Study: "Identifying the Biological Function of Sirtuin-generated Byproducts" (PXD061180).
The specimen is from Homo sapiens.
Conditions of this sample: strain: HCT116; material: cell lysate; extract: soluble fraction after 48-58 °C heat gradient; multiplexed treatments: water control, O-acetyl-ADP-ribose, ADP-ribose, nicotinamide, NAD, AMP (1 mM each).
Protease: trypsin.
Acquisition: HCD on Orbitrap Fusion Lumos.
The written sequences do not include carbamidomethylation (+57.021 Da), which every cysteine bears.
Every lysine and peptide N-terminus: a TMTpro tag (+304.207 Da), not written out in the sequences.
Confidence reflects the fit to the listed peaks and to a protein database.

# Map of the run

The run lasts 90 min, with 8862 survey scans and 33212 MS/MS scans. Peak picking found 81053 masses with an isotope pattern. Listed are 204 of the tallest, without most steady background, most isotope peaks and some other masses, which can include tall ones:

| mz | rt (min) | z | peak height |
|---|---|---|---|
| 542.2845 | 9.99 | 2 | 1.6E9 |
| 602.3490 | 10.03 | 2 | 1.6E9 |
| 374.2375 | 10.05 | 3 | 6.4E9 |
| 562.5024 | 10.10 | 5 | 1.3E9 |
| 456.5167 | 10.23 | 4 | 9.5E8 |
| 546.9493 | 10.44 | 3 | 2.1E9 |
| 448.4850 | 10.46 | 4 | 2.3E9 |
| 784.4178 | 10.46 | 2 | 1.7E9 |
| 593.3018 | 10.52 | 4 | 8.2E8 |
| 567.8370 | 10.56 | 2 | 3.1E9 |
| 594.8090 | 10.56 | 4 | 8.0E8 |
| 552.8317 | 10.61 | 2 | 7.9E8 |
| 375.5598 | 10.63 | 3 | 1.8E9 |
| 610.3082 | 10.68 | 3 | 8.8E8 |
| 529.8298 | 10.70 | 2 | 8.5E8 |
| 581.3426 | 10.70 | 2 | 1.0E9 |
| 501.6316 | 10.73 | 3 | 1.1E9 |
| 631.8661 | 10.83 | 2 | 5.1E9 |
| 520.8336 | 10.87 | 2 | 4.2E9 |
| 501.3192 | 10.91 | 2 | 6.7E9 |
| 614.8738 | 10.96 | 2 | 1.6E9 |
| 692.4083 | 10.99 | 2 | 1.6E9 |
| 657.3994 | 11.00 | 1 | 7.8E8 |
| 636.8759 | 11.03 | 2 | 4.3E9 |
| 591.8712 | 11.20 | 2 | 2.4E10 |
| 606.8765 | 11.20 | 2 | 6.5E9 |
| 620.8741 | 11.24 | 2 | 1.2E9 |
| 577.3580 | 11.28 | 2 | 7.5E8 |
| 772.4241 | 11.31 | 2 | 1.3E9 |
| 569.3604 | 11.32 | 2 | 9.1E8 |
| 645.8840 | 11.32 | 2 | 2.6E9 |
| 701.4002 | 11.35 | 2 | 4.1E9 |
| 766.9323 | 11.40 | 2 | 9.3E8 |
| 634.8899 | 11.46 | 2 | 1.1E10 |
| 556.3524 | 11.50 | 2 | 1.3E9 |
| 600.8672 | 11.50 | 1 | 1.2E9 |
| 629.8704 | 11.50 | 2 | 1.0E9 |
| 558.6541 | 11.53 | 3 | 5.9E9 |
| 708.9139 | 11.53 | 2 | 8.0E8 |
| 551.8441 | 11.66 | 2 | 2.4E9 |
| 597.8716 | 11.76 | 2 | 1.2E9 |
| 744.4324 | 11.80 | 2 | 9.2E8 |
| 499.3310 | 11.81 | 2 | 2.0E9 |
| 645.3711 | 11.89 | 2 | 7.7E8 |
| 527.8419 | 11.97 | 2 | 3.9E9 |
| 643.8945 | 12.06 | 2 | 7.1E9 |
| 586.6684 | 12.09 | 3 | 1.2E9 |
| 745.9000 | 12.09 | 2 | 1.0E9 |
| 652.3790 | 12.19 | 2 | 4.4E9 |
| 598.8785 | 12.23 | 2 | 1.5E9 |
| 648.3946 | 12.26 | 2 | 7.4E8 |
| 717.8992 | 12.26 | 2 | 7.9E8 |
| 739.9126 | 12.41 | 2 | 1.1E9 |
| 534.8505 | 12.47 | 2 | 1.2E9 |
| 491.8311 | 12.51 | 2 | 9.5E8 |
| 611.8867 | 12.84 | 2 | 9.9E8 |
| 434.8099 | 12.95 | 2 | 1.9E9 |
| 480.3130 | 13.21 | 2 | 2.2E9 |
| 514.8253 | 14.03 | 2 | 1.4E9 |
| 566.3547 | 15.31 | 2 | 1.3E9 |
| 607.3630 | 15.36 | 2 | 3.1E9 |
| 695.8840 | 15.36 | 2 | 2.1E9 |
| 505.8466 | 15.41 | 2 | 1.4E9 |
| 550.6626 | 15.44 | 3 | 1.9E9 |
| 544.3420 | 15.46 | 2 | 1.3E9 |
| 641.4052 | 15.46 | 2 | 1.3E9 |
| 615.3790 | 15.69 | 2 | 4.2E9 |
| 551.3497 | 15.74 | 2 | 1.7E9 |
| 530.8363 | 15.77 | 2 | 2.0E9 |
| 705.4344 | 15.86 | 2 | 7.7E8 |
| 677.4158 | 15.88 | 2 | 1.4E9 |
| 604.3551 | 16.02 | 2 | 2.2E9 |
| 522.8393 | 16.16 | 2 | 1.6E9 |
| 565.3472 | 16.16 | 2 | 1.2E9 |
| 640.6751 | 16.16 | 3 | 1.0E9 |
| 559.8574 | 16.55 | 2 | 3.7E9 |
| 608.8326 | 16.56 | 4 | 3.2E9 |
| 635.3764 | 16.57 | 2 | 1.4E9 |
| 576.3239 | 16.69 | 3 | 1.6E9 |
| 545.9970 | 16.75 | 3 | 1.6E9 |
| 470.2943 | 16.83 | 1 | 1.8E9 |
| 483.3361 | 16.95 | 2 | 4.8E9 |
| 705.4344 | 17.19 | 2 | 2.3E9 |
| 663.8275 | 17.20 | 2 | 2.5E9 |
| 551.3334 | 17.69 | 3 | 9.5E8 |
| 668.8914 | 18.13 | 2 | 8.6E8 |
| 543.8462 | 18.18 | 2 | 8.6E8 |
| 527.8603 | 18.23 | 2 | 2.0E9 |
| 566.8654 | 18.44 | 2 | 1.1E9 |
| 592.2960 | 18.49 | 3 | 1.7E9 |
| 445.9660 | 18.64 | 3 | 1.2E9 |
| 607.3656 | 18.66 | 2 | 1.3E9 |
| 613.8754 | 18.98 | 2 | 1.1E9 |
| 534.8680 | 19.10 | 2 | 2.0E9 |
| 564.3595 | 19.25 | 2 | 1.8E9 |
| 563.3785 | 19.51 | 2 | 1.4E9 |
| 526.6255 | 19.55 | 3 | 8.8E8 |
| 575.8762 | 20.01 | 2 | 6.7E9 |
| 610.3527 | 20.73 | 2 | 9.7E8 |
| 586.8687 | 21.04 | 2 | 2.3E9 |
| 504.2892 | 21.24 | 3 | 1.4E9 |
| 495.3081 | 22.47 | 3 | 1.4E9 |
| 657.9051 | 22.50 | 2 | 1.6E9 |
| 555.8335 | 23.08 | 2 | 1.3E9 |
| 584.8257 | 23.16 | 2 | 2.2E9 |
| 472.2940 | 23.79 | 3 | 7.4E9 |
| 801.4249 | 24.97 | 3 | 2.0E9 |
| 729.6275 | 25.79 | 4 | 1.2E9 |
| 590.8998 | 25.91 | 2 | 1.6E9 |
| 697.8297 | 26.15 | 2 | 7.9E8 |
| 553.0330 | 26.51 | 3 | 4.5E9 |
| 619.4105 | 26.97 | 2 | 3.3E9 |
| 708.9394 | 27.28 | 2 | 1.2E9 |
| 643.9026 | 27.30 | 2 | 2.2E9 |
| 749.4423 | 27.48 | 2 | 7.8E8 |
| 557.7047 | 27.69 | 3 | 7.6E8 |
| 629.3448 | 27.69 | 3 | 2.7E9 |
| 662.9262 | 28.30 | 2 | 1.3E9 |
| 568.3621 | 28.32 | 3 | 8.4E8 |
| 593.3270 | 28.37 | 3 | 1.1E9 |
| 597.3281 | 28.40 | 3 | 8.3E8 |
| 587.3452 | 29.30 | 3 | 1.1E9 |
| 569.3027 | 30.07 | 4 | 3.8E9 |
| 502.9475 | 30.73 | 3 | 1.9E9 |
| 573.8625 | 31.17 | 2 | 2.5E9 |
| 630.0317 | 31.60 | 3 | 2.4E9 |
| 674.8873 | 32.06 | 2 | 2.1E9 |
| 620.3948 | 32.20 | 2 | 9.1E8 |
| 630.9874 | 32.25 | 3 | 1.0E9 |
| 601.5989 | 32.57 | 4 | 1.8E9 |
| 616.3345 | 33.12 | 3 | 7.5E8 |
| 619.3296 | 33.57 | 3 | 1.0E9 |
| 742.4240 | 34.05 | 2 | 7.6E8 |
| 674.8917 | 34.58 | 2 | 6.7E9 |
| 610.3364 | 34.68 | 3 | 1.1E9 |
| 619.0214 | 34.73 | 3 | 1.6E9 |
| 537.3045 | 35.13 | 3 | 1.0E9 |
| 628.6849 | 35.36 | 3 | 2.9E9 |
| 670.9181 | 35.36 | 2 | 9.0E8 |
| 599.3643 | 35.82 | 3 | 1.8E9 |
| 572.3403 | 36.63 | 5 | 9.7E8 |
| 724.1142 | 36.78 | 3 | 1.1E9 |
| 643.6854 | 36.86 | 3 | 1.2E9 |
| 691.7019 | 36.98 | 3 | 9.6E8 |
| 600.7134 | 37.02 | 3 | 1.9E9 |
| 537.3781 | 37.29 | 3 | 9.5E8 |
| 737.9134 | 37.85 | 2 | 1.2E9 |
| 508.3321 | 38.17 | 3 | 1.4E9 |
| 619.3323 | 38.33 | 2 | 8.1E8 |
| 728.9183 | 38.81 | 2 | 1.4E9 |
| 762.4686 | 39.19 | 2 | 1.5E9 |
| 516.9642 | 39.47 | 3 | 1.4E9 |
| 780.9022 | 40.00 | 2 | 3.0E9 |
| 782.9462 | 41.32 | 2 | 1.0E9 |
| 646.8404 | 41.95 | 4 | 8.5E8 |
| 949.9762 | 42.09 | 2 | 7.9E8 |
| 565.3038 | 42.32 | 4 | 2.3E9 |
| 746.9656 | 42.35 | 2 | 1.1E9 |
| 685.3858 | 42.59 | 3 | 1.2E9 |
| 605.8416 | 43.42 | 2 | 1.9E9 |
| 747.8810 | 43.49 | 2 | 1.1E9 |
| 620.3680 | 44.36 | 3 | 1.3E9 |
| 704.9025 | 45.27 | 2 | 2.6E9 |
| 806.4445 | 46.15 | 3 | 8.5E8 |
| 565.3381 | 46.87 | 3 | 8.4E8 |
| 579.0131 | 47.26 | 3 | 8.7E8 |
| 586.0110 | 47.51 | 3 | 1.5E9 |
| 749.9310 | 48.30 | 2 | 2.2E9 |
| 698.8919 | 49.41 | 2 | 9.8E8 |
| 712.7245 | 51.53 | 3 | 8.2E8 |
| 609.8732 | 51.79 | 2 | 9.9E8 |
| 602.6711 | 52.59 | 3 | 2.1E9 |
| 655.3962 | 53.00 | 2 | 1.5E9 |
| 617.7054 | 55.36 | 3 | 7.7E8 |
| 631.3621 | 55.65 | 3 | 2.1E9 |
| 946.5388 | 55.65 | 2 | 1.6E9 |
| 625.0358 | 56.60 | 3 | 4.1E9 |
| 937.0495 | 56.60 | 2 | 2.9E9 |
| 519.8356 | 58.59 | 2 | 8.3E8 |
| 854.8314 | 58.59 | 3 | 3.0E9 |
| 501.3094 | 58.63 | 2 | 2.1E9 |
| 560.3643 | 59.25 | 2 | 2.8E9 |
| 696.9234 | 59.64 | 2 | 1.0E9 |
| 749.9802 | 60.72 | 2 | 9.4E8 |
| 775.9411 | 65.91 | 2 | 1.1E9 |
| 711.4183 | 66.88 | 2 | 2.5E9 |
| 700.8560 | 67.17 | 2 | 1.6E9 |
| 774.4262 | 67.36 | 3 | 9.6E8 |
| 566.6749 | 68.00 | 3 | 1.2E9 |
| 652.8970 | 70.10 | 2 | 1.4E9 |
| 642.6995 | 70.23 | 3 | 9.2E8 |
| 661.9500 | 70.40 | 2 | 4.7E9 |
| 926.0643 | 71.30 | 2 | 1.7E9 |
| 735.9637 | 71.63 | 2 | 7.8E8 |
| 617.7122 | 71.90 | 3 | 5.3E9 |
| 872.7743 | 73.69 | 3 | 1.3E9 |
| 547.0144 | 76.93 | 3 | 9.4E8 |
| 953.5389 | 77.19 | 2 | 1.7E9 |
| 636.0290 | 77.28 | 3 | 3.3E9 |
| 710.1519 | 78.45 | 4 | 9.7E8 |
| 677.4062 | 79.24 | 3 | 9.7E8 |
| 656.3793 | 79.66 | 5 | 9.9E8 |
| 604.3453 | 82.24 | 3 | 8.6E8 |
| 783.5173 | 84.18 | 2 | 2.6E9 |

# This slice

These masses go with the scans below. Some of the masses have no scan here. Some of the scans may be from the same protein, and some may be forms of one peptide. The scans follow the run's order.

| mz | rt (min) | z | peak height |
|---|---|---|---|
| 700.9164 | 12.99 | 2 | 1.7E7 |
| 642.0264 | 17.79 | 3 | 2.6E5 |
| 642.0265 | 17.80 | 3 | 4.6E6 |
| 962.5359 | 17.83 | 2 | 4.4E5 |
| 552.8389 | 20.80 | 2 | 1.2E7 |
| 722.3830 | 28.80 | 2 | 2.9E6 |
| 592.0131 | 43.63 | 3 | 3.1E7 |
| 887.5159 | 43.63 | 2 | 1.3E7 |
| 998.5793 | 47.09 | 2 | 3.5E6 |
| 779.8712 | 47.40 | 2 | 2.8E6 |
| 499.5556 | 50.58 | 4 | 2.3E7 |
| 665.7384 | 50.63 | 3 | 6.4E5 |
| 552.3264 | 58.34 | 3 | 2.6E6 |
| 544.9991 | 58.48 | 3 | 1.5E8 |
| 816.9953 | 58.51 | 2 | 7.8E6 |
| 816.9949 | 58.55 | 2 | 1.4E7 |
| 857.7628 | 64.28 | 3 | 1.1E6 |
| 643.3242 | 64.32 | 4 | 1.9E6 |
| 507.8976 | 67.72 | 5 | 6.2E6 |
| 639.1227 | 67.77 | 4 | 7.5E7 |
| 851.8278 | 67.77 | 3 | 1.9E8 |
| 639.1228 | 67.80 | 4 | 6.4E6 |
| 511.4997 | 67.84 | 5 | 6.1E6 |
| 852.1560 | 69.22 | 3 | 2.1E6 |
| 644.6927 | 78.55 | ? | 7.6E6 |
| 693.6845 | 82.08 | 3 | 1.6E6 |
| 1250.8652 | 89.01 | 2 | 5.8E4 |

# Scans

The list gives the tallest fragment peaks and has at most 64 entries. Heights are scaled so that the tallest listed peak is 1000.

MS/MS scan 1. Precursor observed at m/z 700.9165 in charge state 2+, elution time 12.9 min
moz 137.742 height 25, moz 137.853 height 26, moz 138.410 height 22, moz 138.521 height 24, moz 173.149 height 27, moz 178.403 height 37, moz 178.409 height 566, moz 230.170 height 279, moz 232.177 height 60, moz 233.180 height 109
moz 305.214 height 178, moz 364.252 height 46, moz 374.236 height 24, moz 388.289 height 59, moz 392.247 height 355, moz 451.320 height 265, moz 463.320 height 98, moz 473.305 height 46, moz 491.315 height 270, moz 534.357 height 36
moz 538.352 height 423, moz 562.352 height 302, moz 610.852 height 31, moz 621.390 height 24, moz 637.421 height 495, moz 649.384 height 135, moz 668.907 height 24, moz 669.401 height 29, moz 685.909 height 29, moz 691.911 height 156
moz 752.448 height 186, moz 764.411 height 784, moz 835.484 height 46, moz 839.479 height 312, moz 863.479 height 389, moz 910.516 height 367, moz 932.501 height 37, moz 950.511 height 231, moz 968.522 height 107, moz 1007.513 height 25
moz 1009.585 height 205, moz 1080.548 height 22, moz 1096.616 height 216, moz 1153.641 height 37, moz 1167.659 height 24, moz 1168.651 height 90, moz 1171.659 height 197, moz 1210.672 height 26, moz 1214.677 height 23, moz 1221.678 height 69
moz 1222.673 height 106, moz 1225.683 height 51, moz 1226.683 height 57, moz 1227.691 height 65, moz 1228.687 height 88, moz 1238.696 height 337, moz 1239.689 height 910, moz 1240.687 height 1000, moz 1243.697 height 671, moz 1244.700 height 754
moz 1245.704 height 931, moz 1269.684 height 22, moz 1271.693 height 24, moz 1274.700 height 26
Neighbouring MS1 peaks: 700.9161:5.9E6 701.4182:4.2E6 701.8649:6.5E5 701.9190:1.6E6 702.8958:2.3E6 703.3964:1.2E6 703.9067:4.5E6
Hits: {"SVASVDSK": 0.55}
What each peak is: 305.214 = tag ion, 364.252 = a1, 392.247 = b1, 451.320 = y1, 463.320 = a2, 473.305 = b2-H2O, 491.315 = b2, 534.357 = a3, 538.352 = y2, 562.352 = b3, 621.390 = a4, 649.384 = b4, 691.911 = parent-H2O 2+, 752.448 = y4, 835.484 = a6, 839.479 = y5, 863.479 = b6, 910.516 = y6, 932.501 = b7-H2O, 950.511 = b7, 1009.585 = y7

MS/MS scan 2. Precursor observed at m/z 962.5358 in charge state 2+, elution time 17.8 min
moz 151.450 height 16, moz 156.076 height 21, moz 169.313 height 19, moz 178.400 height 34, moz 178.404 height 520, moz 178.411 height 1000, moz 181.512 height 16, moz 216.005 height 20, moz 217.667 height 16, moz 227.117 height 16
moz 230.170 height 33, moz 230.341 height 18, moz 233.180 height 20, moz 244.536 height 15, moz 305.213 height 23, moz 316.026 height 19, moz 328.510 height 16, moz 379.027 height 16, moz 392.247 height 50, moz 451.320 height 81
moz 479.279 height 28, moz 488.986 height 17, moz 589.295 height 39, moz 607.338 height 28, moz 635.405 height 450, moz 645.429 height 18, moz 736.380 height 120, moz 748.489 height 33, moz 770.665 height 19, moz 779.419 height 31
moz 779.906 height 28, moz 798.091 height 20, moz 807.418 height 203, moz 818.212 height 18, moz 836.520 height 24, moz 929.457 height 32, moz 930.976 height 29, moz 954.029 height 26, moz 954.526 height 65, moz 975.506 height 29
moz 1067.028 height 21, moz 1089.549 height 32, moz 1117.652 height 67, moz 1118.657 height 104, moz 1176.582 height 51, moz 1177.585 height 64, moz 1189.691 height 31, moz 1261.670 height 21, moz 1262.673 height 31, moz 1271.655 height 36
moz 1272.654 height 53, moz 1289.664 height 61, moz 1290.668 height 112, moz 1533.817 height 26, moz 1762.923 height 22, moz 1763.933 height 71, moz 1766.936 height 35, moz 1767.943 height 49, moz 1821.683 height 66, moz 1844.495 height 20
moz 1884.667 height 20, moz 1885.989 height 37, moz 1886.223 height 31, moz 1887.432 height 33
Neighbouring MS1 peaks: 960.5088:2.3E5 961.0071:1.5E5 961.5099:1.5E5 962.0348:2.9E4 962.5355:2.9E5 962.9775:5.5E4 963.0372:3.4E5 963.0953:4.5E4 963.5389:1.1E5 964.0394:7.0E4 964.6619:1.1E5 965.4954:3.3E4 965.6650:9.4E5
Hits: {"SSGAEAPANSLPSK": 0.99}
From: Mitochondrial antiviral-signaling protein (MAVS, Q7Z434)
What each peak is: 305.213 = tag ion, 392.247 = b1, 451.320 = y1, 479.279 = b2, 607.338 = b4, 635.405 = y3, 736.380 = b5, 748.489 = y4, 779.419 = a6, 807.418 = b6, 954.029 = parent-NH3 2+, 975.506 = b8, 1089.549 = b9, 1117.652 = y8, 1176.582 = b10, 1177.585 = b10 iso1, 1261.670 = a11, 1262.673 = a11 iso1, 1271.655 = b11-H2O, 1272.654 = b11-H2O iso1, 1289.664 = b11

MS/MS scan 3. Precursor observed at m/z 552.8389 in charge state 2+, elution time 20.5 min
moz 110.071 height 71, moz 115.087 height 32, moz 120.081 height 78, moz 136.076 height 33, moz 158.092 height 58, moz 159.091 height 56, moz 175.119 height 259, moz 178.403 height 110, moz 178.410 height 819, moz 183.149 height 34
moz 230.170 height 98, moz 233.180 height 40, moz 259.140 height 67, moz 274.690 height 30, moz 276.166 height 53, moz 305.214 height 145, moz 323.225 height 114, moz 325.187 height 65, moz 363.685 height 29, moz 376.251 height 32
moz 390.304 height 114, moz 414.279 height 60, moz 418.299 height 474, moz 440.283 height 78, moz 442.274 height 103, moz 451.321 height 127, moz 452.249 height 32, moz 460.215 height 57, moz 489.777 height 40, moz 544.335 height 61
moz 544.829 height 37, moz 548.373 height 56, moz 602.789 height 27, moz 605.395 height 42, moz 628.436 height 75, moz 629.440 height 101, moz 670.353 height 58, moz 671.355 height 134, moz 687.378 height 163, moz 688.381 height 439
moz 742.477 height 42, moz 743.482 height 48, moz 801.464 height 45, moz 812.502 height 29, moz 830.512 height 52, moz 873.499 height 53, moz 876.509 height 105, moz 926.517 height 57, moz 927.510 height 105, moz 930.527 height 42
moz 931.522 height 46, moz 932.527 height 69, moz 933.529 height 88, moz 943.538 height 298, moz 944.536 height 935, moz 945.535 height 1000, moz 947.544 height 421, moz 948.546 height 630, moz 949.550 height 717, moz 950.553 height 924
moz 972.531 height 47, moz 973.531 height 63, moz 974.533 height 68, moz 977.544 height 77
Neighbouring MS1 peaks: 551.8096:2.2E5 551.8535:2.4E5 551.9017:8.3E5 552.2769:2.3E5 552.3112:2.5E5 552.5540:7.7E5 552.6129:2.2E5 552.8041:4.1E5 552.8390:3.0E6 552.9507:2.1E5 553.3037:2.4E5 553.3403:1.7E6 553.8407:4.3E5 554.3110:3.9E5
Hits: {"LPINSTR": 0.90}
From: Mitochondrial antiviral-signaling protein (MAVS, Q7Z434)
What each peak is: 158.092 = y1-NH3, 175.119 = y1, 259.140 = y2-NH3, 276.166 = y2, 305.214 = tag ion, 390.304 = a1, 418.299 = b1, 460.215 = y4-NH3, 628.436 = b3, 670.353 = y6-NH3, 687.378 = y6, 742.477 = b4

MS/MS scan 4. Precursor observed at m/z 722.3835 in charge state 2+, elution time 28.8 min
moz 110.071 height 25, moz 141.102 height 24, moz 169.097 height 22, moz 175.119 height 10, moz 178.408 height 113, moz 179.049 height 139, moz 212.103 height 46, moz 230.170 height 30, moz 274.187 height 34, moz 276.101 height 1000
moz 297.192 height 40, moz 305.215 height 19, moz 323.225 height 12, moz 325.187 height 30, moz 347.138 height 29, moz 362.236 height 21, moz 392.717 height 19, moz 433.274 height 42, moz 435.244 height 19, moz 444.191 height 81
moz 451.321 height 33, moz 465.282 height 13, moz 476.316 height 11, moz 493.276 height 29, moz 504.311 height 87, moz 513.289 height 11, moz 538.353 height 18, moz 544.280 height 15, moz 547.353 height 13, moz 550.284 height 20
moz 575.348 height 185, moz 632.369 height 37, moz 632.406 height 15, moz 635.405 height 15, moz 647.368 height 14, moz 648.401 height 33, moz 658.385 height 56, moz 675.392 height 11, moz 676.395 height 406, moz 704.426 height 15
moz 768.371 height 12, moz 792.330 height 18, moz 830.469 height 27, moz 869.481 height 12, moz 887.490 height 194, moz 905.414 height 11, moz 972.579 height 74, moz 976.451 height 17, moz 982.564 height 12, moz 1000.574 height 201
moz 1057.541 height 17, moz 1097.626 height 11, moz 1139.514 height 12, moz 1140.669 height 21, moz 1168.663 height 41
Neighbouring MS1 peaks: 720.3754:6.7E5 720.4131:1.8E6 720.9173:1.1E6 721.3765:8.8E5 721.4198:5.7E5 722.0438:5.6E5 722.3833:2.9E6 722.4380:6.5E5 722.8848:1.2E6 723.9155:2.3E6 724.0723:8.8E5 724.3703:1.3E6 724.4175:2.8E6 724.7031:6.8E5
Hits: {"GAAATPGGLPAPC": 0.99}
From: Copine-7 (CPNE7, Q9UBL6)
What each peak is: 141.102 = int. PA-CO, 169.097 = int. PA, 179.049 = y1, 212.103 = int. PGG, 276.101 = y2, 305.215 = tag ion, 325.187 = int. PGGL, 347.138 = y3, 362.236 = b1, 433.274 = b2, 444.191 = y4, 476.316 = a3, 493.276 = int. PGGLPA, 504.311 = b3, 547.353 = a4, 575.348 = b4, 648.401 = a5, 658.385 = b5-H2O, 676.395 = b5, 768.371 = y8, 830.469 = b7, 869.481 = b8-H2O, 887.490 = b8, 972.579 = a9, 982.564 = b9-H2O, 1000.574 = b9, 1097.626 = b10, 1140.669 = a11, 1168.663 = b11

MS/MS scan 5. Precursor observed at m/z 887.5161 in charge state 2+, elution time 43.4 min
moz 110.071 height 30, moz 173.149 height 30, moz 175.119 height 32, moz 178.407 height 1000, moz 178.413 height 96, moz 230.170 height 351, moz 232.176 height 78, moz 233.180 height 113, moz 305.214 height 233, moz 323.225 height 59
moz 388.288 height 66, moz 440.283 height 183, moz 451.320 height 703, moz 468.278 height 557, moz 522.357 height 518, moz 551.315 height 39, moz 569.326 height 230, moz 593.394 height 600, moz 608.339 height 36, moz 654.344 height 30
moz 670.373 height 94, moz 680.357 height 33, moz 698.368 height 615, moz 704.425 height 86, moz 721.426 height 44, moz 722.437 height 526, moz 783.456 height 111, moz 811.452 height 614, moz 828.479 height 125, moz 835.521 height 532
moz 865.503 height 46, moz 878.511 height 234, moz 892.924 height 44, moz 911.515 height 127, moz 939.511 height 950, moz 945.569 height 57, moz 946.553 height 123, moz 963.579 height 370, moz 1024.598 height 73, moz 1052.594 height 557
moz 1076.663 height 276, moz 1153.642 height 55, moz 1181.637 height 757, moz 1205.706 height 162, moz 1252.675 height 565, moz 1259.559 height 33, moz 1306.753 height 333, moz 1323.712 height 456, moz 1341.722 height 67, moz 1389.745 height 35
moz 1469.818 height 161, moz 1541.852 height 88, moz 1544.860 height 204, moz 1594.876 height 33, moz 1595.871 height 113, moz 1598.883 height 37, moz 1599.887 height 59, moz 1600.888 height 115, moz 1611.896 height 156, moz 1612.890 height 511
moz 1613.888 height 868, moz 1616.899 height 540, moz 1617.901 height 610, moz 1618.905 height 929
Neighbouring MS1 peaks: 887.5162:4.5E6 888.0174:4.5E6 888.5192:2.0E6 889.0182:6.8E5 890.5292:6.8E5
Hits: {"YTELQLEAAK": 0.99}
From: RNA-binding protein 26 (RBM26, Q5T8P6)
What each peak is: 305.214 = tag ion, 440.283 = a1, 451.320 = y1, 468.278 = b1, 522.357 = y2, 551.315 = b2-H2O, 569.326 = b2, 593.394 = y3, 670.373 = a3, 680.357 = b3-H2O, 698.368 = b3, 704.425 = y4-H2O, 722.437 = y4, 783.456 = a4, 811.452 = b4, 835.521 = y5, 878.511 = parent-H2O 2+, 911.515 = a5, 939.511 = b5, 945.569 = y6-H2O, 946.553 = y6-NH3, 963.579 = y6, 1024.598 = a6, 1052.594 = b6, 1076.663 = y7, 1153.642 = a7, 1181.637 = b7, 1205.706 = y8, 1252.675 = b8, 1306.753 = y9, 1323.712 = b9

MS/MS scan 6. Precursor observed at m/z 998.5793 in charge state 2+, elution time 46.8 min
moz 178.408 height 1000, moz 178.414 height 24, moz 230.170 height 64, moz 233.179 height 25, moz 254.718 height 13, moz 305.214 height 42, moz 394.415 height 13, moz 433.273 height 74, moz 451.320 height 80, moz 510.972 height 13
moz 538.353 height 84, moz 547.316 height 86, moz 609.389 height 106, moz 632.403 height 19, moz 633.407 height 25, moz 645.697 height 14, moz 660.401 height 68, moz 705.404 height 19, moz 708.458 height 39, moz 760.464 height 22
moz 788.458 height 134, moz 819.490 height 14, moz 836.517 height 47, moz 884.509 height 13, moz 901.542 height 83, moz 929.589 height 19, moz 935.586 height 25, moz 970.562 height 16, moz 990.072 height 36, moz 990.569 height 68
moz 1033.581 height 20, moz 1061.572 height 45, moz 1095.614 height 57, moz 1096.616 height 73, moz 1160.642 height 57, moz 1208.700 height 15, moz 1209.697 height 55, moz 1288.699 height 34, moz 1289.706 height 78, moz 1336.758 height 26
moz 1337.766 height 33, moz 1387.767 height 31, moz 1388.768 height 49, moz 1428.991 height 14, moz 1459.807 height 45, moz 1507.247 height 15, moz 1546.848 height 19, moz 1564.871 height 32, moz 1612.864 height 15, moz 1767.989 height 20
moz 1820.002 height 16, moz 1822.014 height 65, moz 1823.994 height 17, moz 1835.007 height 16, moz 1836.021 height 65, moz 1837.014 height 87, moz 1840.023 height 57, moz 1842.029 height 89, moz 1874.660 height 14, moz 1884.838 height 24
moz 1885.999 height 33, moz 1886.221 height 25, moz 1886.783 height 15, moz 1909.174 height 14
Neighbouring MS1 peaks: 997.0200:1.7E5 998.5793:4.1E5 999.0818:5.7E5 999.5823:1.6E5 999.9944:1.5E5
Hits: {"QNLQICVQVASK": 0.70, "QNLQLCVQVASK": 0.25}
These differ only by I and L, which have the same mass.
From: Clathrin heavy chain 1 (CLTC, Q00610) (or a close relative)
What each peak is (top candidate): 305.214 = tag ion, 433.273 = b1, 451.320 = y1, 538.353 = y2, 547.316 = b2, 609.389 = y3, 632.403 = a3, 660.401 = b3, 708.458 = y4, 760.464 = a4, 788.458 = b4, 819.490 = y5-NH3, 836.517 = y5, 884.509 = b5-NH3, 901.542 = b5, 935.586 = y6, 990.072 = parent-NH3 2+, 990.569 = parent-NH3 2+ iso1, 1033.581 = a6, 1061.572 = b6, 1095.614 = y7, 1096.616 = y7 iso1, 1160.642 = b7, 1208.700 = y8, 1288.699 = b8, 1336.758 = y9, 1337.766 = y9 iso1, 1387.767 = b9, 1388.768 = b9 iso1, 1546.848 = y11-NH3

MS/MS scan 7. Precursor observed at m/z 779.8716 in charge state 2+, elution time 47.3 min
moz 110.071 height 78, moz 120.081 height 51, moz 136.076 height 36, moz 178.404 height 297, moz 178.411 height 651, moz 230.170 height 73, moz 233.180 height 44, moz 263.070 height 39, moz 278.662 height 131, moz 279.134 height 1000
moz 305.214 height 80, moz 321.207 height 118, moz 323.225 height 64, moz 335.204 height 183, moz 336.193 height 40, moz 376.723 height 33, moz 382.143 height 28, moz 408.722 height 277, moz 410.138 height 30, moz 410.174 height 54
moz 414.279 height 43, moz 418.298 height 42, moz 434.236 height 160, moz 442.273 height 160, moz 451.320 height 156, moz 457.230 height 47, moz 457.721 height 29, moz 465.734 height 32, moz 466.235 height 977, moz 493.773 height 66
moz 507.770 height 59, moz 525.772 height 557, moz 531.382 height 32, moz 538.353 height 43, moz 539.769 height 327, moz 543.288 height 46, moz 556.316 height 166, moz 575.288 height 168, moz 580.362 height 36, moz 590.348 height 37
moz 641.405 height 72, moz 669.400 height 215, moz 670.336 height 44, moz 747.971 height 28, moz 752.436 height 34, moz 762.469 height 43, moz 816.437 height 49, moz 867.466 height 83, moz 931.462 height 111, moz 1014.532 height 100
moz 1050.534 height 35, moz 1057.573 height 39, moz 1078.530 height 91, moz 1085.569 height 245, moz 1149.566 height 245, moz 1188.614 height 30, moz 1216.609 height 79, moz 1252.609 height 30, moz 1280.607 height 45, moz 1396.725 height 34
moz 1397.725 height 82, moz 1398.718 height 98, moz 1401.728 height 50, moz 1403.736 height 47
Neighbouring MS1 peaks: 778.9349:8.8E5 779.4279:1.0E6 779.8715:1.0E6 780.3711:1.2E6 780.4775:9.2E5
Hits: {"HNIM[Oxidation]DFAMPY": 0.99}
From: Clathrin heavy chain 1 (CLTC, Q00610)
What each peak is: 110.071 = imm(H), 120.081 = imm(F), 136.076 = imm(Y), 263.070 = int. M[Oxidation]D, 279.134 = y2, 305.214 = tag ion, 410.138 = int. M[Oxidation]DF, 410.174 = y3, 414.279 = a1, 442.273 = b1, 457.230 = b5-H2O 2+, 457.721 = b5-NH3 2+, 466.235 = b5 2+, 539.769 = b6 2+, 556.316 = b2, 575.288 = b7 2+, 641.405 = a3, 669.400 = b3, 752.436 = b4-CH4SO, 816.437 = b4, 867.466 = b5-CH4SO, 931.462 = b5, 1014.532 = b6-CH4SO, 1050.534 = a6, 1078.530 = b6, 1085.569 = b7-CH4SO, 1149.566 = b7, 1216.609 = b8-CH4SO, 1252.609 = a8, 1280.607 = b8

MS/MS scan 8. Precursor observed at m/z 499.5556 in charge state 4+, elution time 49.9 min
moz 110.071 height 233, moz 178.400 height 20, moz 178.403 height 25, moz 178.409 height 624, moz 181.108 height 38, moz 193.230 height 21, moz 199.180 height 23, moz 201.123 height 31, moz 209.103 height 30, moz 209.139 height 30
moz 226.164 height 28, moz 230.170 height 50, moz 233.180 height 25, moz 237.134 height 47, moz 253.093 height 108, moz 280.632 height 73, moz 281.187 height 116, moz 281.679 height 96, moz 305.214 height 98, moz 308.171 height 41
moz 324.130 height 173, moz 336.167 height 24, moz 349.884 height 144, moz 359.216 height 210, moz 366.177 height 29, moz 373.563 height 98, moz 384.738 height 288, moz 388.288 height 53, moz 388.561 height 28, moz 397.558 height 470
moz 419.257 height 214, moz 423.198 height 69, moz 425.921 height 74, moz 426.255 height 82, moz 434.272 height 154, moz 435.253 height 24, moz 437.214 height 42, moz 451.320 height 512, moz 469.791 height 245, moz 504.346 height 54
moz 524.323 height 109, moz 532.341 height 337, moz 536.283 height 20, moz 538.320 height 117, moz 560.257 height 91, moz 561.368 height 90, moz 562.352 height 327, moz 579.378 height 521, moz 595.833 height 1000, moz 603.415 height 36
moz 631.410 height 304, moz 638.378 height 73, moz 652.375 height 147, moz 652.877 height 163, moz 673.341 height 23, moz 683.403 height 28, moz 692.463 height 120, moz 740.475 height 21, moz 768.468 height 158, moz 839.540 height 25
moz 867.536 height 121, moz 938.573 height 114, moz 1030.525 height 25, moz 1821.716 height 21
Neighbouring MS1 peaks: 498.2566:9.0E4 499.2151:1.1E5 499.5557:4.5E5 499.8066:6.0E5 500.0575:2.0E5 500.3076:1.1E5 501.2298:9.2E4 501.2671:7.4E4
Hits: {"NLVHVAHDLIQK": 0.99}
From: Protein FAM118B (FAM118B, Q9BPY3)
What each peak is: 110.071 = imm(H), 181.108 = int. AH-CO, 209.103 = int. AH, 209.139 = int. VH-CO, 226.164 = y1 2+, 237.134 = int. VH, 253.093 = int. HD, 281.679 = y2-NH3 2+, 305.214 = tag ion, 308.171 = int. HVA, 324.130 = int. AHD, 359.216 = b7 3+, 366.177 = int. HDL, 384.738 = b4 2+, 397.558 = b8 3+, 419.257 = b1, 423.198 = int. VAHD, 434.272 = b5 2+, 435.253 = b9 3+, 437.214 = int. AHDL, 451.320 = y1, 469.791 = b6 2+, 504.346 = a2, 532.341 = b2, 538.320 = b7 2+, 561.368 = y2-H2O, 562.352 = y2-NH3, 579.378 = y2, 595.833 = b8 2+, 603.415 = a3, 631.410 = b3, 652.375 = b9 2+, 652.877 = b9 2+ iso1, 692.463 = y3, 740.475 = a4, 768.468 = b4, 839.540 = a5, 867.536 = b5, 938.573 = b6

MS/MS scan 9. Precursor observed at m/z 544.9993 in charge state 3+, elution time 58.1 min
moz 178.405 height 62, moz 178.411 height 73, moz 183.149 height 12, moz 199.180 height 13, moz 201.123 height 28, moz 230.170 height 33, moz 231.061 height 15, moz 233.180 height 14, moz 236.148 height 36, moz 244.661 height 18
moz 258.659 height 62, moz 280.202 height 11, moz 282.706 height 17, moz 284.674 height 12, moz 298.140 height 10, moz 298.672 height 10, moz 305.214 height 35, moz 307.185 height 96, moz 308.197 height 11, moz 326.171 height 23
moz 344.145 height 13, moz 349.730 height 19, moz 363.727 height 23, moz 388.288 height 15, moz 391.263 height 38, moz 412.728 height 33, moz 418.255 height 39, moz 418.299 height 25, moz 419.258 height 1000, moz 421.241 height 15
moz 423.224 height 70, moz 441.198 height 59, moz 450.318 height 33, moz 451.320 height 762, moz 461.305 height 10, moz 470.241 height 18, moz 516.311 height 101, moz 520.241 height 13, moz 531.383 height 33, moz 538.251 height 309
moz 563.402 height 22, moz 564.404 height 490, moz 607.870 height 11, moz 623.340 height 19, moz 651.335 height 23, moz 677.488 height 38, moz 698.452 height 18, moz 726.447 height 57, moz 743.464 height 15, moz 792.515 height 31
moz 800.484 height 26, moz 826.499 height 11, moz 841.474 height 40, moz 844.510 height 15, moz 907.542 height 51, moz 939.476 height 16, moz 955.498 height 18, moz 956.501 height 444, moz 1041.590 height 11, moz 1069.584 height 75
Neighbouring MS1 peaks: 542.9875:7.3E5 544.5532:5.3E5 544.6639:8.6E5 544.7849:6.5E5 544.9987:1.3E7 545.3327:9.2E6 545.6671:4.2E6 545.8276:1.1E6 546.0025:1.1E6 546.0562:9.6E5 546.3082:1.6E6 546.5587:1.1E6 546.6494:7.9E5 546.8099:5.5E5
Hits: {"NPPIDDLIK": 0.99}
From: Importin subunit alpha-3 (KPNA4, O00629) (or a close relative)
What each peak is: 231.061 = int. DD, 282.706 = y2 2+, 305.214 = tag ion, 308.197 = int. PPI, 326.171 = int. PID, 344.145 = int. IDD, 391.263 = a1, 419.258 = b1, 423.224 = int. PPID, 441.198 = int. PIDD, 451.320 = y1, 516.311 = b2, 538.251 = int. PPIDD, 564.404 = y2, 607.870 = y8 2+, 651.335 = int. PPIDDL, 677.488 = y3, 698.452 = a4, 726.447 = b4, 792.515 = y4, 841.474 = b5, 907.542 = y5, 939.476 = b6-NH3, 956.501 = b6, 1041.590 = a7, 1069.584 = b7

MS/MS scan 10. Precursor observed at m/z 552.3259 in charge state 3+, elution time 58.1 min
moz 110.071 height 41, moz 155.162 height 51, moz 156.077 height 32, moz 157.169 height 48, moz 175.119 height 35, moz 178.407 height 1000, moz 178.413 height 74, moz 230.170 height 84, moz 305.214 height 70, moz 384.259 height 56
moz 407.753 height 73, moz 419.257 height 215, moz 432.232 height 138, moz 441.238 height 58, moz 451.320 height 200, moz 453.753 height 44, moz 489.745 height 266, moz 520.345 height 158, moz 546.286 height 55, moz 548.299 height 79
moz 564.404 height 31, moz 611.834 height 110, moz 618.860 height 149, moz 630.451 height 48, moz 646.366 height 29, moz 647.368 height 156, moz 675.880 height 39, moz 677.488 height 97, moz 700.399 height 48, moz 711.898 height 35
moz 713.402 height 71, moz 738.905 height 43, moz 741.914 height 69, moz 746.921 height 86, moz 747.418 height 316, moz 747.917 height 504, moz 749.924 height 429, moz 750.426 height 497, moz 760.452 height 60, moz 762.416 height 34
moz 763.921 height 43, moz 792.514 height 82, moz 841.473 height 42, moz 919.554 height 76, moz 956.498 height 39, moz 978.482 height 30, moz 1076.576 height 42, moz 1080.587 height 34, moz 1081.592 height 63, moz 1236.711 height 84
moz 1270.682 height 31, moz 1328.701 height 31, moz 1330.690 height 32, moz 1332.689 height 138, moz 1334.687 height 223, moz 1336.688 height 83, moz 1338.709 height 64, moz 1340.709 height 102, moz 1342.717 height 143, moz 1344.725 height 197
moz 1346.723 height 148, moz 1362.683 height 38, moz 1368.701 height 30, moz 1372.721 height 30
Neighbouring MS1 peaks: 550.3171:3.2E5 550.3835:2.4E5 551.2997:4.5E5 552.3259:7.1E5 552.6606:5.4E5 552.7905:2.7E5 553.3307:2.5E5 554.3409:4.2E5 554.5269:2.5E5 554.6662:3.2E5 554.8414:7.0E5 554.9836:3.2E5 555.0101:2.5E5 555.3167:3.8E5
Hits: {"NPPIDDLIK plus a sodium ion in place of a proton (+21.982 Da), site not determined": 0.40}
From: Importin subunit alpha-3 (KPNA4, O00629) (or a close relative), if the peptide is right
What each peak is: 305.214 = tag ion, 419.257 = b1, 451.320 = y1, 564.404 = y2, 618.860 = y8 2+, 677.488 = y3, 792.514 = y4, 978.482 = b6, 1236.711 = y8

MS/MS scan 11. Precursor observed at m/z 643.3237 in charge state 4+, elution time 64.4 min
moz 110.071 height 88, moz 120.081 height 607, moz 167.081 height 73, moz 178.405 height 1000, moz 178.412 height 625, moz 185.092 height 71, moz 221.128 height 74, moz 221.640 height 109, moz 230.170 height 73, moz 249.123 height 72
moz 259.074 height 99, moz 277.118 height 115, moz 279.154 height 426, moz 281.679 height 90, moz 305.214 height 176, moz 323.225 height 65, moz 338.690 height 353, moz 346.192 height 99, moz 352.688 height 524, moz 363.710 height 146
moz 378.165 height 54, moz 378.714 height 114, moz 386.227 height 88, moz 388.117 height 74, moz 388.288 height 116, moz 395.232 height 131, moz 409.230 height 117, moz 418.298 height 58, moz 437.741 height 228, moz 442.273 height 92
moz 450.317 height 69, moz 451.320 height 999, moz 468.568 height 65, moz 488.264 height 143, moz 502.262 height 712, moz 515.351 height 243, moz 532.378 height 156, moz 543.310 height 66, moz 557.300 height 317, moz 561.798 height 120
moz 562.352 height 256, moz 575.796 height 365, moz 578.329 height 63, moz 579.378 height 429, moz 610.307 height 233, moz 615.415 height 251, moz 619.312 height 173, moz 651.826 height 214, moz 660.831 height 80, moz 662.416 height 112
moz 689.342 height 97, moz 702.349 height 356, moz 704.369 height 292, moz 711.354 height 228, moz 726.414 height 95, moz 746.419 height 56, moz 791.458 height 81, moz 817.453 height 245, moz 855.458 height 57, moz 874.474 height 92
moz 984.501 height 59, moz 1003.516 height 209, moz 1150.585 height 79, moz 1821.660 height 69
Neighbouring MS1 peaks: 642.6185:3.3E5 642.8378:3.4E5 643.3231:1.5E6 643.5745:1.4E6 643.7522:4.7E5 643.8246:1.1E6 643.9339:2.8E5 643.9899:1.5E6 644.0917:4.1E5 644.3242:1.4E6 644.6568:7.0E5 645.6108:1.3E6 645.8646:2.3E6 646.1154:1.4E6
Hits: {"HDFIGEFSTTFEEM[Oxidation]QK": 0.99}
From: Copine-7 (CPNE7, Q9UBL6)
What each peak is: 110.071 = imm(H), 120.081 = imm(F), 221.128 = int. TF-CO, 221.640 = b1 2+, 249.123 = int. TF, 277.118 = int. EF, 279.154 = b2 2+, 281.679 = y2-NH3 2+, 305.214 = tag ion, 352.688 = b3 2+, 363.710 = y3 2+, 378.165 = int. TFE, 409.230 = b4 2+, 437.741 = b5 2+, 442.273 = b1, 451.320 = y1, 502.262 = b6 2+, 557.300 = b2, 562.352 = y2-NH3, 575.796 = b7 2+, 579.378 = y2, 610.307 = b8-H2O 2+, 619.312 = b8 2+, 660.831 = b9-H2O 2+, 662.416 = y3-CH4SO, 704.369 = b3, 711.354 = b10-H2O 2+, 726.414 = y3, 791.458 = y4-CH4SO, 817.453 = b4, 855.458 = y4, 874.474 = b5, 984.501 = y5, 1003.516 = b6, 1150.585 = b7

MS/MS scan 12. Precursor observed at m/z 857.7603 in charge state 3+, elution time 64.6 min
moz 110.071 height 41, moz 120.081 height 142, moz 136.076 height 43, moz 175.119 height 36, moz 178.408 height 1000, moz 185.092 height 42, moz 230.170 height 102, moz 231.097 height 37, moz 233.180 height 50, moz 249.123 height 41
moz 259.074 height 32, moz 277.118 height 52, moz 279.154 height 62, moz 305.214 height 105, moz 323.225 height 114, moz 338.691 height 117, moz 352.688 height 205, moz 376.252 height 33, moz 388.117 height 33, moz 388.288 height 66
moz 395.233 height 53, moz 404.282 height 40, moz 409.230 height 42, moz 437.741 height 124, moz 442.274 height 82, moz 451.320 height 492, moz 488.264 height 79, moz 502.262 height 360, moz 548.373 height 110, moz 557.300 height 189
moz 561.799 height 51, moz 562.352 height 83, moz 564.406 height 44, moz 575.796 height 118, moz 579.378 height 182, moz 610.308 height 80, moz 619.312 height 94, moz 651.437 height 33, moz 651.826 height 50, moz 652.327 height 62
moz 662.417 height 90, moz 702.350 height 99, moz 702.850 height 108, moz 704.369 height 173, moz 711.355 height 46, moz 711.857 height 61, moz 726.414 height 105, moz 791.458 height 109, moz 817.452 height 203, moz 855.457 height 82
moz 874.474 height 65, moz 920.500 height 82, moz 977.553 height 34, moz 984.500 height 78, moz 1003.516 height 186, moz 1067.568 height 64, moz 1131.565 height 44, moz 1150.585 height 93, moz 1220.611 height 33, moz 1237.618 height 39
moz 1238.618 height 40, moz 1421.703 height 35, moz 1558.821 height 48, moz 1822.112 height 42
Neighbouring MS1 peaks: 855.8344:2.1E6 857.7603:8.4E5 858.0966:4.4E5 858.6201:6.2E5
Hits: {"HDFIGEFSTTFEEM[Oxidation]QK isolated at M+1": 0.99}
From: Copine-7 (CPNE7, Q9UBL6)
What each peak is: 110.071 = imm(H), 120.081 = imm(F), 249.123 = int. TF, 277.118 = int. EF, 279.154 = b2 2+, 305.214 = tag ion, 352.688 = b3 2+, 409.230 = b4 2+, 437.741 = b5 2+, 442.274 = b1, 451.320 = y1, 502.262 = b6 2+, 557.300 = b2, 562.352 = y2-NH3, 575.796 = b7 2+, 579.378 = y2, 610.308 = b8-H2O 2+, 619.312 = b8 2+, 662.417 = y3-CH4SO, 704.369 = b3, 711.355 = b10-H2O 2+, 711.857 = b10-H2O 2+ iso1, 726.414 = y3, 791.458 = y4-CH4SO, 817.452 = b4, 855.457 = y4, 874.474 = b5, 920.500 = y5-CH4SO, 984.500 = y5, 1003.516 = b6, 1067.568 = y6-CH4SO, 1131.565 = y6, 1150.585 = b7, 1237.618 = b8, 1238.618 = b8 iso1, 1421.703 = b10-H2O

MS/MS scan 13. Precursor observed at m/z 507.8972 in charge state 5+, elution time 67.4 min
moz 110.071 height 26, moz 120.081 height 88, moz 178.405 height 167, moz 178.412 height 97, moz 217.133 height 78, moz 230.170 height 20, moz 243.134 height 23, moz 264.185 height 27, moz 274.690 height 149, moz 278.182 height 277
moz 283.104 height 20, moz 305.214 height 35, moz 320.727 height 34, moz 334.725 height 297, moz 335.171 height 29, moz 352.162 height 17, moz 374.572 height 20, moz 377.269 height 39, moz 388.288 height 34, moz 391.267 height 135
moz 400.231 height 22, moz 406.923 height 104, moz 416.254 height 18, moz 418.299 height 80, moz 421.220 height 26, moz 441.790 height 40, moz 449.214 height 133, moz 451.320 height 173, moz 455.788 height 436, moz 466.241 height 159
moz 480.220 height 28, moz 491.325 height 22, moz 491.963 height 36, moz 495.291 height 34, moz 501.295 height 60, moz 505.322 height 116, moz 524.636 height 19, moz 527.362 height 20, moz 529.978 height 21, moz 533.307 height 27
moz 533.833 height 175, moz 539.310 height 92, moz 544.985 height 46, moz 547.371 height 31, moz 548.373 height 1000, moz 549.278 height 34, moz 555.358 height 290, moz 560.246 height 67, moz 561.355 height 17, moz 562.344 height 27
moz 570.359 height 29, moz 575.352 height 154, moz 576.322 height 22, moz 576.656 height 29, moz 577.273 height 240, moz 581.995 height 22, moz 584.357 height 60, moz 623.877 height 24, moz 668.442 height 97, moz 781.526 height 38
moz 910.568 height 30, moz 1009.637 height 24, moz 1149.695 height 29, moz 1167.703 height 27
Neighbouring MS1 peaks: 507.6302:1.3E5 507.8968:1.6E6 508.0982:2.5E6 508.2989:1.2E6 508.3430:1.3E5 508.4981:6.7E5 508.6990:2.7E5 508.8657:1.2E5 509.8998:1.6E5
Hits: {"LHIIEVGTPPT[Dehydrated]GNQPFPK": 0.45, "LHIIEVGT[Dehydrated]PPTGNQPFPK": 0.35}
The doubt is over which residue is modified.
From: Clathrin heavy chain 1 (CLTC, Q00610), if the peptide is right
What each peak is (top candidate): 110.071 = imm(H), 120.081 = imm(F), 243.134 = int. IE, 274.690 = y2 2+, 278.182 = b2 2+, 305.214 = tag ion, 334.725 = b3 2+, 335.171 = int. PPT[Dehydrated]G, 352.162 = int. PT[Dehydrated]GN, 391.267 = b4 2+, 418.299 = b1, 449.214 = int. PPT[Dehydrated]GN, 451.320 = y1, 455.788 = b5 2+, 480.220 = int. PT[Dehydrated]GNQ, 505.322 = b6 2+, 527.362 = a2, 533.833 = b7 2+, 548.373 = y2, 555.358 = b2, 575.352 = b8-H2O 2+, 577.273 = int. PPT[Dehydrated]GNQ, 584.357 = b8 2+, 623.877 = b9-H2O 2+, 668.442 = b3, 781.526 = b4, 910.568 = b5, 1009.637 = b6, 1149.695 = b8-H2O, 1167.703 = b8

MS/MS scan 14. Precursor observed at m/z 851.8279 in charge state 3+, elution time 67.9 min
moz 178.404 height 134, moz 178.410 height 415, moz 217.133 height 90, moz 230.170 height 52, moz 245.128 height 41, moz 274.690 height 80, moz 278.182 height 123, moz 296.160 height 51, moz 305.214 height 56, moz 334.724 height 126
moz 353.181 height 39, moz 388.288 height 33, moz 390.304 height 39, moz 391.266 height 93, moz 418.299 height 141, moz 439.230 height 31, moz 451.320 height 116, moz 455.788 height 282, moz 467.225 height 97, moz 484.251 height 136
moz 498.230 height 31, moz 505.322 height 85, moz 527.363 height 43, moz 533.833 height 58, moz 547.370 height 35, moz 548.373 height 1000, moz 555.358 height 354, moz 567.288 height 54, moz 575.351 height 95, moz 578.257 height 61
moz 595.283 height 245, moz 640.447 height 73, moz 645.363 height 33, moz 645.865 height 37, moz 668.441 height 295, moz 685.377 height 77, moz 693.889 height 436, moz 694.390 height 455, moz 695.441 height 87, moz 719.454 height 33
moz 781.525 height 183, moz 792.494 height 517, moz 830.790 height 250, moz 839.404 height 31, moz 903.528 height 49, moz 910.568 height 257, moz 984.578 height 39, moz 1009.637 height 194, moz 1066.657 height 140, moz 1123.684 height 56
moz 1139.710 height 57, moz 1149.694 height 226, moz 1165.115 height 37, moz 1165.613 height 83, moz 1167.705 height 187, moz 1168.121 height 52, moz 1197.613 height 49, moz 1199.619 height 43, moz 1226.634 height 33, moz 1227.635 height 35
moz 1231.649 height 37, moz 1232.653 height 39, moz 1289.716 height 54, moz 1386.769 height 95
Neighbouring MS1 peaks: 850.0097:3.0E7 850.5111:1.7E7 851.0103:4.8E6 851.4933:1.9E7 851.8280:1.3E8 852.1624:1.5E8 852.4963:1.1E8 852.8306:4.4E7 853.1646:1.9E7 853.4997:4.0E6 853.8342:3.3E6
Hits: {"LHIIEVGTPPTGNQPFPK": 0.99}
From: Clathrin heavy chain 1 (CLTC, Q00610)
What each peak is: 217.133 = int. PF-CO, 245.128 = int. PF, 274.690 = y2 2+, 278.182 = b2 2+, 296.160 = int. TPP, 305.214 = tag ion, 334.724 = b3 2+, 353.181 = int. GTPP, 390.304 = a1, 391.266 = b4 2+, 418.299 = b1, 451.320 = y1, 455.788 = b5 2+, 467.225 = int. PPTGN, 498.230 = int. PTGNQ, 505.322 = b6 2+, 527.363 = a2, 533.833 = b7 2+, 548.373 = y2, 555.358 = b2, 575.351 = b8-H2O 2+, 595.283 = int. PPTGNQ, 640.447 = a3, 645.363 = y9 2+, 645.865 = y9 2+ iso1, 668.441 = b3, 685.377 = y10-NH3 2+, 693.889 = y10 2+, 694.390 = y10 2+ iso1, 695.441 = y3, 781.525 = b4, 792.494 = y4, 903.528 = y5-NH3, 910.568 = b5, 1009.637 = b6, 1066.657 = b7, 1139.710 = a8, 1149.694 = b8-H2O, 1167.705 = b8, 1289.716 = y9, 1386.769 = y10

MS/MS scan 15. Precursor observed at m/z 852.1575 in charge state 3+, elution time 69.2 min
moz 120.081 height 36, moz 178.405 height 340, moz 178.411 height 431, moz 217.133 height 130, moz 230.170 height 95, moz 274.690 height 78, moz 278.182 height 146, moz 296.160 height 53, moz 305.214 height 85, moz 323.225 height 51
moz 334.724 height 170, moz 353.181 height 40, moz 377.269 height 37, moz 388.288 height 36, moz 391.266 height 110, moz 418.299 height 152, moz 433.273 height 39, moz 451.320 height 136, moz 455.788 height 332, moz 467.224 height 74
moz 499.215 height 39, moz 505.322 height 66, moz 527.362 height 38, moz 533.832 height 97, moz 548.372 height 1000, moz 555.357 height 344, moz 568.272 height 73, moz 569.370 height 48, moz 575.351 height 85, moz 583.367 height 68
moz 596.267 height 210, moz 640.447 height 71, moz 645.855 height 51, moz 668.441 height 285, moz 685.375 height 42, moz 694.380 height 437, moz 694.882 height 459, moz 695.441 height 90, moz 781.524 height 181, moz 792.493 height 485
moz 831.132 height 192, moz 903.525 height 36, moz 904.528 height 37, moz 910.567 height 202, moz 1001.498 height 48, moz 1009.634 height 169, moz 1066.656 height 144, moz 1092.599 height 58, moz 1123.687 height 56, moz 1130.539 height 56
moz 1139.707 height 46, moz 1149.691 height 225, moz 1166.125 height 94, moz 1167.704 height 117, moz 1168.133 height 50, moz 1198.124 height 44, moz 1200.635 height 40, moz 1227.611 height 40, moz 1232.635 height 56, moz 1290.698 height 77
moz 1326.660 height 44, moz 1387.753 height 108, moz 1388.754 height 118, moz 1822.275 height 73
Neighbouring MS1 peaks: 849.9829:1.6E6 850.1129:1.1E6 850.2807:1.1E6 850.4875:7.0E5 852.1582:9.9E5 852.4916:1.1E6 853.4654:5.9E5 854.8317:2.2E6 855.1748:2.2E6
Against scan 14, this peptide measures about 0.99 Da heavier. Recurring here: that scan's b7, b7 2+, b8, y1, y2, y2 2+, y3 and y4. Moved by the same mass, divided by the ion's charge: that scan's y9 to 1290.698, y9 2+ to 645.855, y10 to 1387.753, y10 2+ to 694.380.
Hits: {"LHIIEVGTPPTGN[Deamidated]QPFPK": 0.70, "LHIIEVGTPPTGNQ[Deamidated]PFPK": 0.25}
The doubt is over which residue is modified.
From: Clathrin heavy chain 1 (CLTC, Q00610)
What each peak is (top candidate): 120.081 = imm(F), 274.690 = y2 2+, 278.182 = b2 2+, 296.160 = int. TPP, 305.214 = tag ion, 334.724 = b3 2+, 353.181 = int. GTPP, 391.266 = b4 2+, 418.299 = b1, 451.320 = y1, 455.788 = b5 2+, 499.215 = int. PTGN[Deamidated]Q, 505.322 = b6 2+, 527.362 = a2, 533.832 = b7 2+, 548.372 = y2, 555.357 = b2, 575.351 = b8-H2O 2+, 596.267 = int. PPTGN[Deamidated]Q, 640.447 = a3, 645.855 = y9 2+, 668.441 = b3, 685.375 = y10-H2O 2+, 694.380 = y10 2+, 694.882 = y10 2+ iso1, 695.441 = y3, 781.524 = b4, 792.493 = y4, 903.525 = y5-NH3, 904.528 = y5-NH3 iso1, 910.567 = b5, 1009.634 = b6, 1066.656 = b7, 1092.599 = y7, 1139.707 = a8, 1149.691 = b8-H2O, 1167.704 = b8, 1290.698 = y9, 1387.753 = y10, 1388.754 = y10 iso1

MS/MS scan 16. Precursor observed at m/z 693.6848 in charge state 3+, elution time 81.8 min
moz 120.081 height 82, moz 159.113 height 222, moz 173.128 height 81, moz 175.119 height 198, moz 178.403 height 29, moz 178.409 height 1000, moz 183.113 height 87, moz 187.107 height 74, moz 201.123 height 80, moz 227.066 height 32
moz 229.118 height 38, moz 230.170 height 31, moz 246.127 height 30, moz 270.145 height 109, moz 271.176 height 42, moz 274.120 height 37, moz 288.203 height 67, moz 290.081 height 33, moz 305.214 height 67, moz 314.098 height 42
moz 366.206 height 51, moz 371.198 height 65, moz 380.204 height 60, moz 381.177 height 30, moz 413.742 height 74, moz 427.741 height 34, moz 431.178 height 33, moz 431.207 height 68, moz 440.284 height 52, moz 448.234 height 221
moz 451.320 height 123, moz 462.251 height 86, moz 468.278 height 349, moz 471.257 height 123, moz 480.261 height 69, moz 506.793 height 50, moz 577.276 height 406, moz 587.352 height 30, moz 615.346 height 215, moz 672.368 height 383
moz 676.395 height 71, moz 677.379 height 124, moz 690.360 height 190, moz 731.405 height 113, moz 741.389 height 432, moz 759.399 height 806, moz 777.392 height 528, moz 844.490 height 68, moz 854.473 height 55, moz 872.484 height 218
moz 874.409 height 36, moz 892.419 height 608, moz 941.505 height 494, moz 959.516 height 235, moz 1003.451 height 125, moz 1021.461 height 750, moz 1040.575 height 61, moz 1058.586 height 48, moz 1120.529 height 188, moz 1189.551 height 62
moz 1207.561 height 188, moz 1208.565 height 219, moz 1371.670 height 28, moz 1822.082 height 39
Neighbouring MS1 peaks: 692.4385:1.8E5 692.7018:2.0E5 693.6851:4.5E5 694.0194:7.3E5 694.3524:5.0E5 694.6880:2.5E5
Hits: {"YFGSLSVEDSLECLR": 0.99}
From: Clathrin heavy chain 1 (CLTC, Q00610)
What each peak is: 120.081 = imm(F), 159.113 = int. SV-CO, 173.128 = int. SL-CO, 175.119 = y1, 183.113 = int. SL-H2O, 187.107 = int. SV, 201.123 = int. SL, 229.118 = int. VE, 246.127 = int. CL-CO, 271.176 = y2-NH3, 274.120 = int. CL, 288.203 = y2, 290.081 = int. EC, 305.214 = tag ion, 431.178 = int. SVED, 431.207 = y3-NH3, 440.284 = a1, 448.234 = y3, 468.278 = b1, 577.276 = y4, 587.352 = a2, 615.346 = b2, 672.368 = b3, 690.360 = y5, 731.405 = a4, 741.389 = b4-H2O, 759.399 = b4, 777.392 = y6, 844.490 = a5, 854.473 = b5-H2O, 872.484 = b5, 874.409 = y7-H2O, 892.419 = y7, 941.505 = b6-H2O, 959.516 = b6, 1003.451 = y8-H2O, 1021.461 = y8, 1040.575 = b7-H2O, 1058.586 = b7, 1120.529 = y9, 1189.551 = y10-H2O, 1207.561 = y10, 1208.565 = y10 iso1, 1371.670 = b10-H2O

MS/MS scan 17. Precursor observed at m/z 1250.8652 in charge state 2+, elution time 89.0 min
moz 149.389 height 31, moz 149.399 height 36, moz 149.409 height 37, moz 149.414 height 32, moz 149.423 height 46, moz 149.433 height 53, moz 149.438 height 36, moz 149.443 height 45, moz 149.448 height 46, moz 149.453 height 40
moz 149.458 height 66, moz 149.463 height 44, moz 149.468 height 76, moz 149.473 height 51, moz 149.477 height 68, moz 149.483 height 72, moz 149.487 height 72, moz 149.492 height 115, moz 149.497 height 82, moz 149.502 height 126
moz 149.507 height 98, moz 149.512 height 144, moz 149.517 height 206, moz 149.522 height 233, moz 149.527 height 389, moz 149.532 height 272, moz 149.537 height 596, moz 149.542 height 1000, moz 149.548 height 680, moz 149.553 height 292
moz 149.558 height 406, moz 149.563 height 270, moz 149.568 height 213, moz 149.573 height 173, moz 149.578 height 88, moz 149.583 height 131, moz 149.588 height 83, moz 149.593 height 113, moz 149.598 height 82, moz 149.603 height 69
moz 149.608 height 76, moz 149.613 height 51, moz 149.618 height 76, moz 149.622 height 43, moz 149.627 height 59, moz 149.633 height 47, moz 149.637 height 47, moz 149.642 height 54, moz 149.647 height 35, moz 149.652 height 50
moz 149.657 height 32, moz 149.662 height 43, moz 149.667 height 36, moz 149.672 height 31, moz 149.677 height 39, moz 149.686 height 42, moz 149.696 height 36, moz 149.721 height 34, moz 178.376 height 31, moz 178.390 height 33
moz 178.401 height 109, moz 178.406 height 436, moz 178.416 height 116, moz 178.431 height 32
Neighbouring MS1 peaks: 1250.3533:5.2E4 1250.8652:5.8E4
Hits: no peptide assigned

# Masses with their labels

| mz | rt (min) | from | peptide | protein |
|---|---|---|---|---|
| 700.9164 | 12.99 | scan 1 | SVASVDSK (uncertain) | - |
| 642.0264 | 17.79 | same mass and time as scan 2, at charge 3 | SSGAEAPANSLPSK | MAVS |
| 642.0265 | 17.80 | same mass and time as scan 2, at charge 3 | SSGAEAPANSLPSK | MAVS |
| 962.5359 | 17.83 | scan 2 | SSGAEAPANSLPSK | MAVS |
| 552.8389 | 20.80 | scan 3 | LPINSTR | MAVS |
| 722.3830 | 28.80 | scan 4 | GAAATPGGLPAPC | CPNE7 |
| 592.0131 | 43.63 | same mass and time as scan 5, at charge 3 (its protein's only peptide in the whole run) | YTELQLEAAK | RBM26 (rests on one peptide) |
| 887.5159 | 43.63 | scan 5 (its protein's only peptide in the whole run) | YTELQLEAAK | RBM26 (rests on one peptide) |
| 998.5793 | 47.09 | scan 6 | QNLQICVQVASK (I or L uncertain) | CLTC (or a close relative) |
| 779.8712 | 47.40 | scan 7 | HNIM[Oxidation]DFAMPY | CLTC |
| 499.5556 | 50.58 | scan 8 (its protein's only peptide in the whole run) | NLVHVAHDLIQK | FAM118B (rests on one peptide) |
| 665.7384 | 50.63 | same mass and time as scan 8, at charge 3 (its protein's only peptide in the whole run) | NLVHVAHDLIQK | FAM118B (rests on one peptide) |
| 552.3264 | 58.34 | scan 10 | NPPIDDLIK plus a sodium ion in place of a proton (+21.982 Da), site not determined (only a guess) | KPNA4 (or a close relative), if the peptide is right |
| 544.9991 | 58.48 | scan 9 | NPPIDDLIK | KPNA4 (or a close relative) |
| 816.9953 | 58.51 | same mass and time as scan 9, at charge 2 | NPPIDDLIK | KPNA4 (or a close relative) |
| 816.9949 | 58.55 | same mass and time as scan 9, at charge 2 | NPPIDDLIK | KPNA4 (or a close relative) |
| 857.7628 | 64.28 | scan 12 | HDFIGEFSTTFEEM[Oxidation]QK isolated at M+1 | CPNE7 |
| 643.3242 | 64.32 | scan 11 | HDFIGEFSTTFEEM[Oxidation]QK | CPNE7 |
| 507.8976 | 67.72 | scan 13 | LHIIEVGTPPT[Dehydrated]GNQPFPK (only a guess) | CLTC, if the peptide is right |
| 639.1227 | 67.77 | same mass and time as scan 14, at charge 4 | LHIIEVGTPPTGNQPFPK | CLTC |
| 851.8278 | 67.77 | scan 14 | LHIIEVGTPPTGNQPFPK | CLTC |
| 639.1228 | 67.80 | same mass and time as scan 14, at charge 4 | LHIIEVGTPPTGNQPFPK | CLTC |
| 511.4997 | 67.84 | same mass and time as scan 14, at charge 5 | LHIIEVGTPPTGNQPFPK | CLTC |
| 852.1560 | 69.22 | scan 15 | LHIIEVGTPPTGN[Deamidated]QPFPK (site uncertain) | CLTC |
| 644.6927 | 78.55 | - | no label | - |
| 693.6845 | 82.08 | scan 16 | YFGSLSVEDSLECLR | CLTC |
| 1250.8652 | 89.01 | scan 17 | no label | - |

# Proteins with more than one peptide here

- Scans 2 and 3: 2 peptides of Mitochondrial antiviral-signaling protein (MAVS, Q7Z434). These scans cover residues 284-297 and 349-355 of its 540 residues.
- Scans 4, 11 and 12: 2 peptides of Copine-7 (CPNE7, Q9UBL6). These scans cover residues 8-20 and 314-329 of its 633 residues.
- Scans 6, 7, 14, 15 and 16: 4 peptides of Clathrin heavy chain 1 (CLTC, Q00610). These scans cover residues 228-245, 654-668, 677-688 and 1589-1598 of its 1675 residues. 1 of the peptides could also come from a close relative. Scan 13 may belong here too.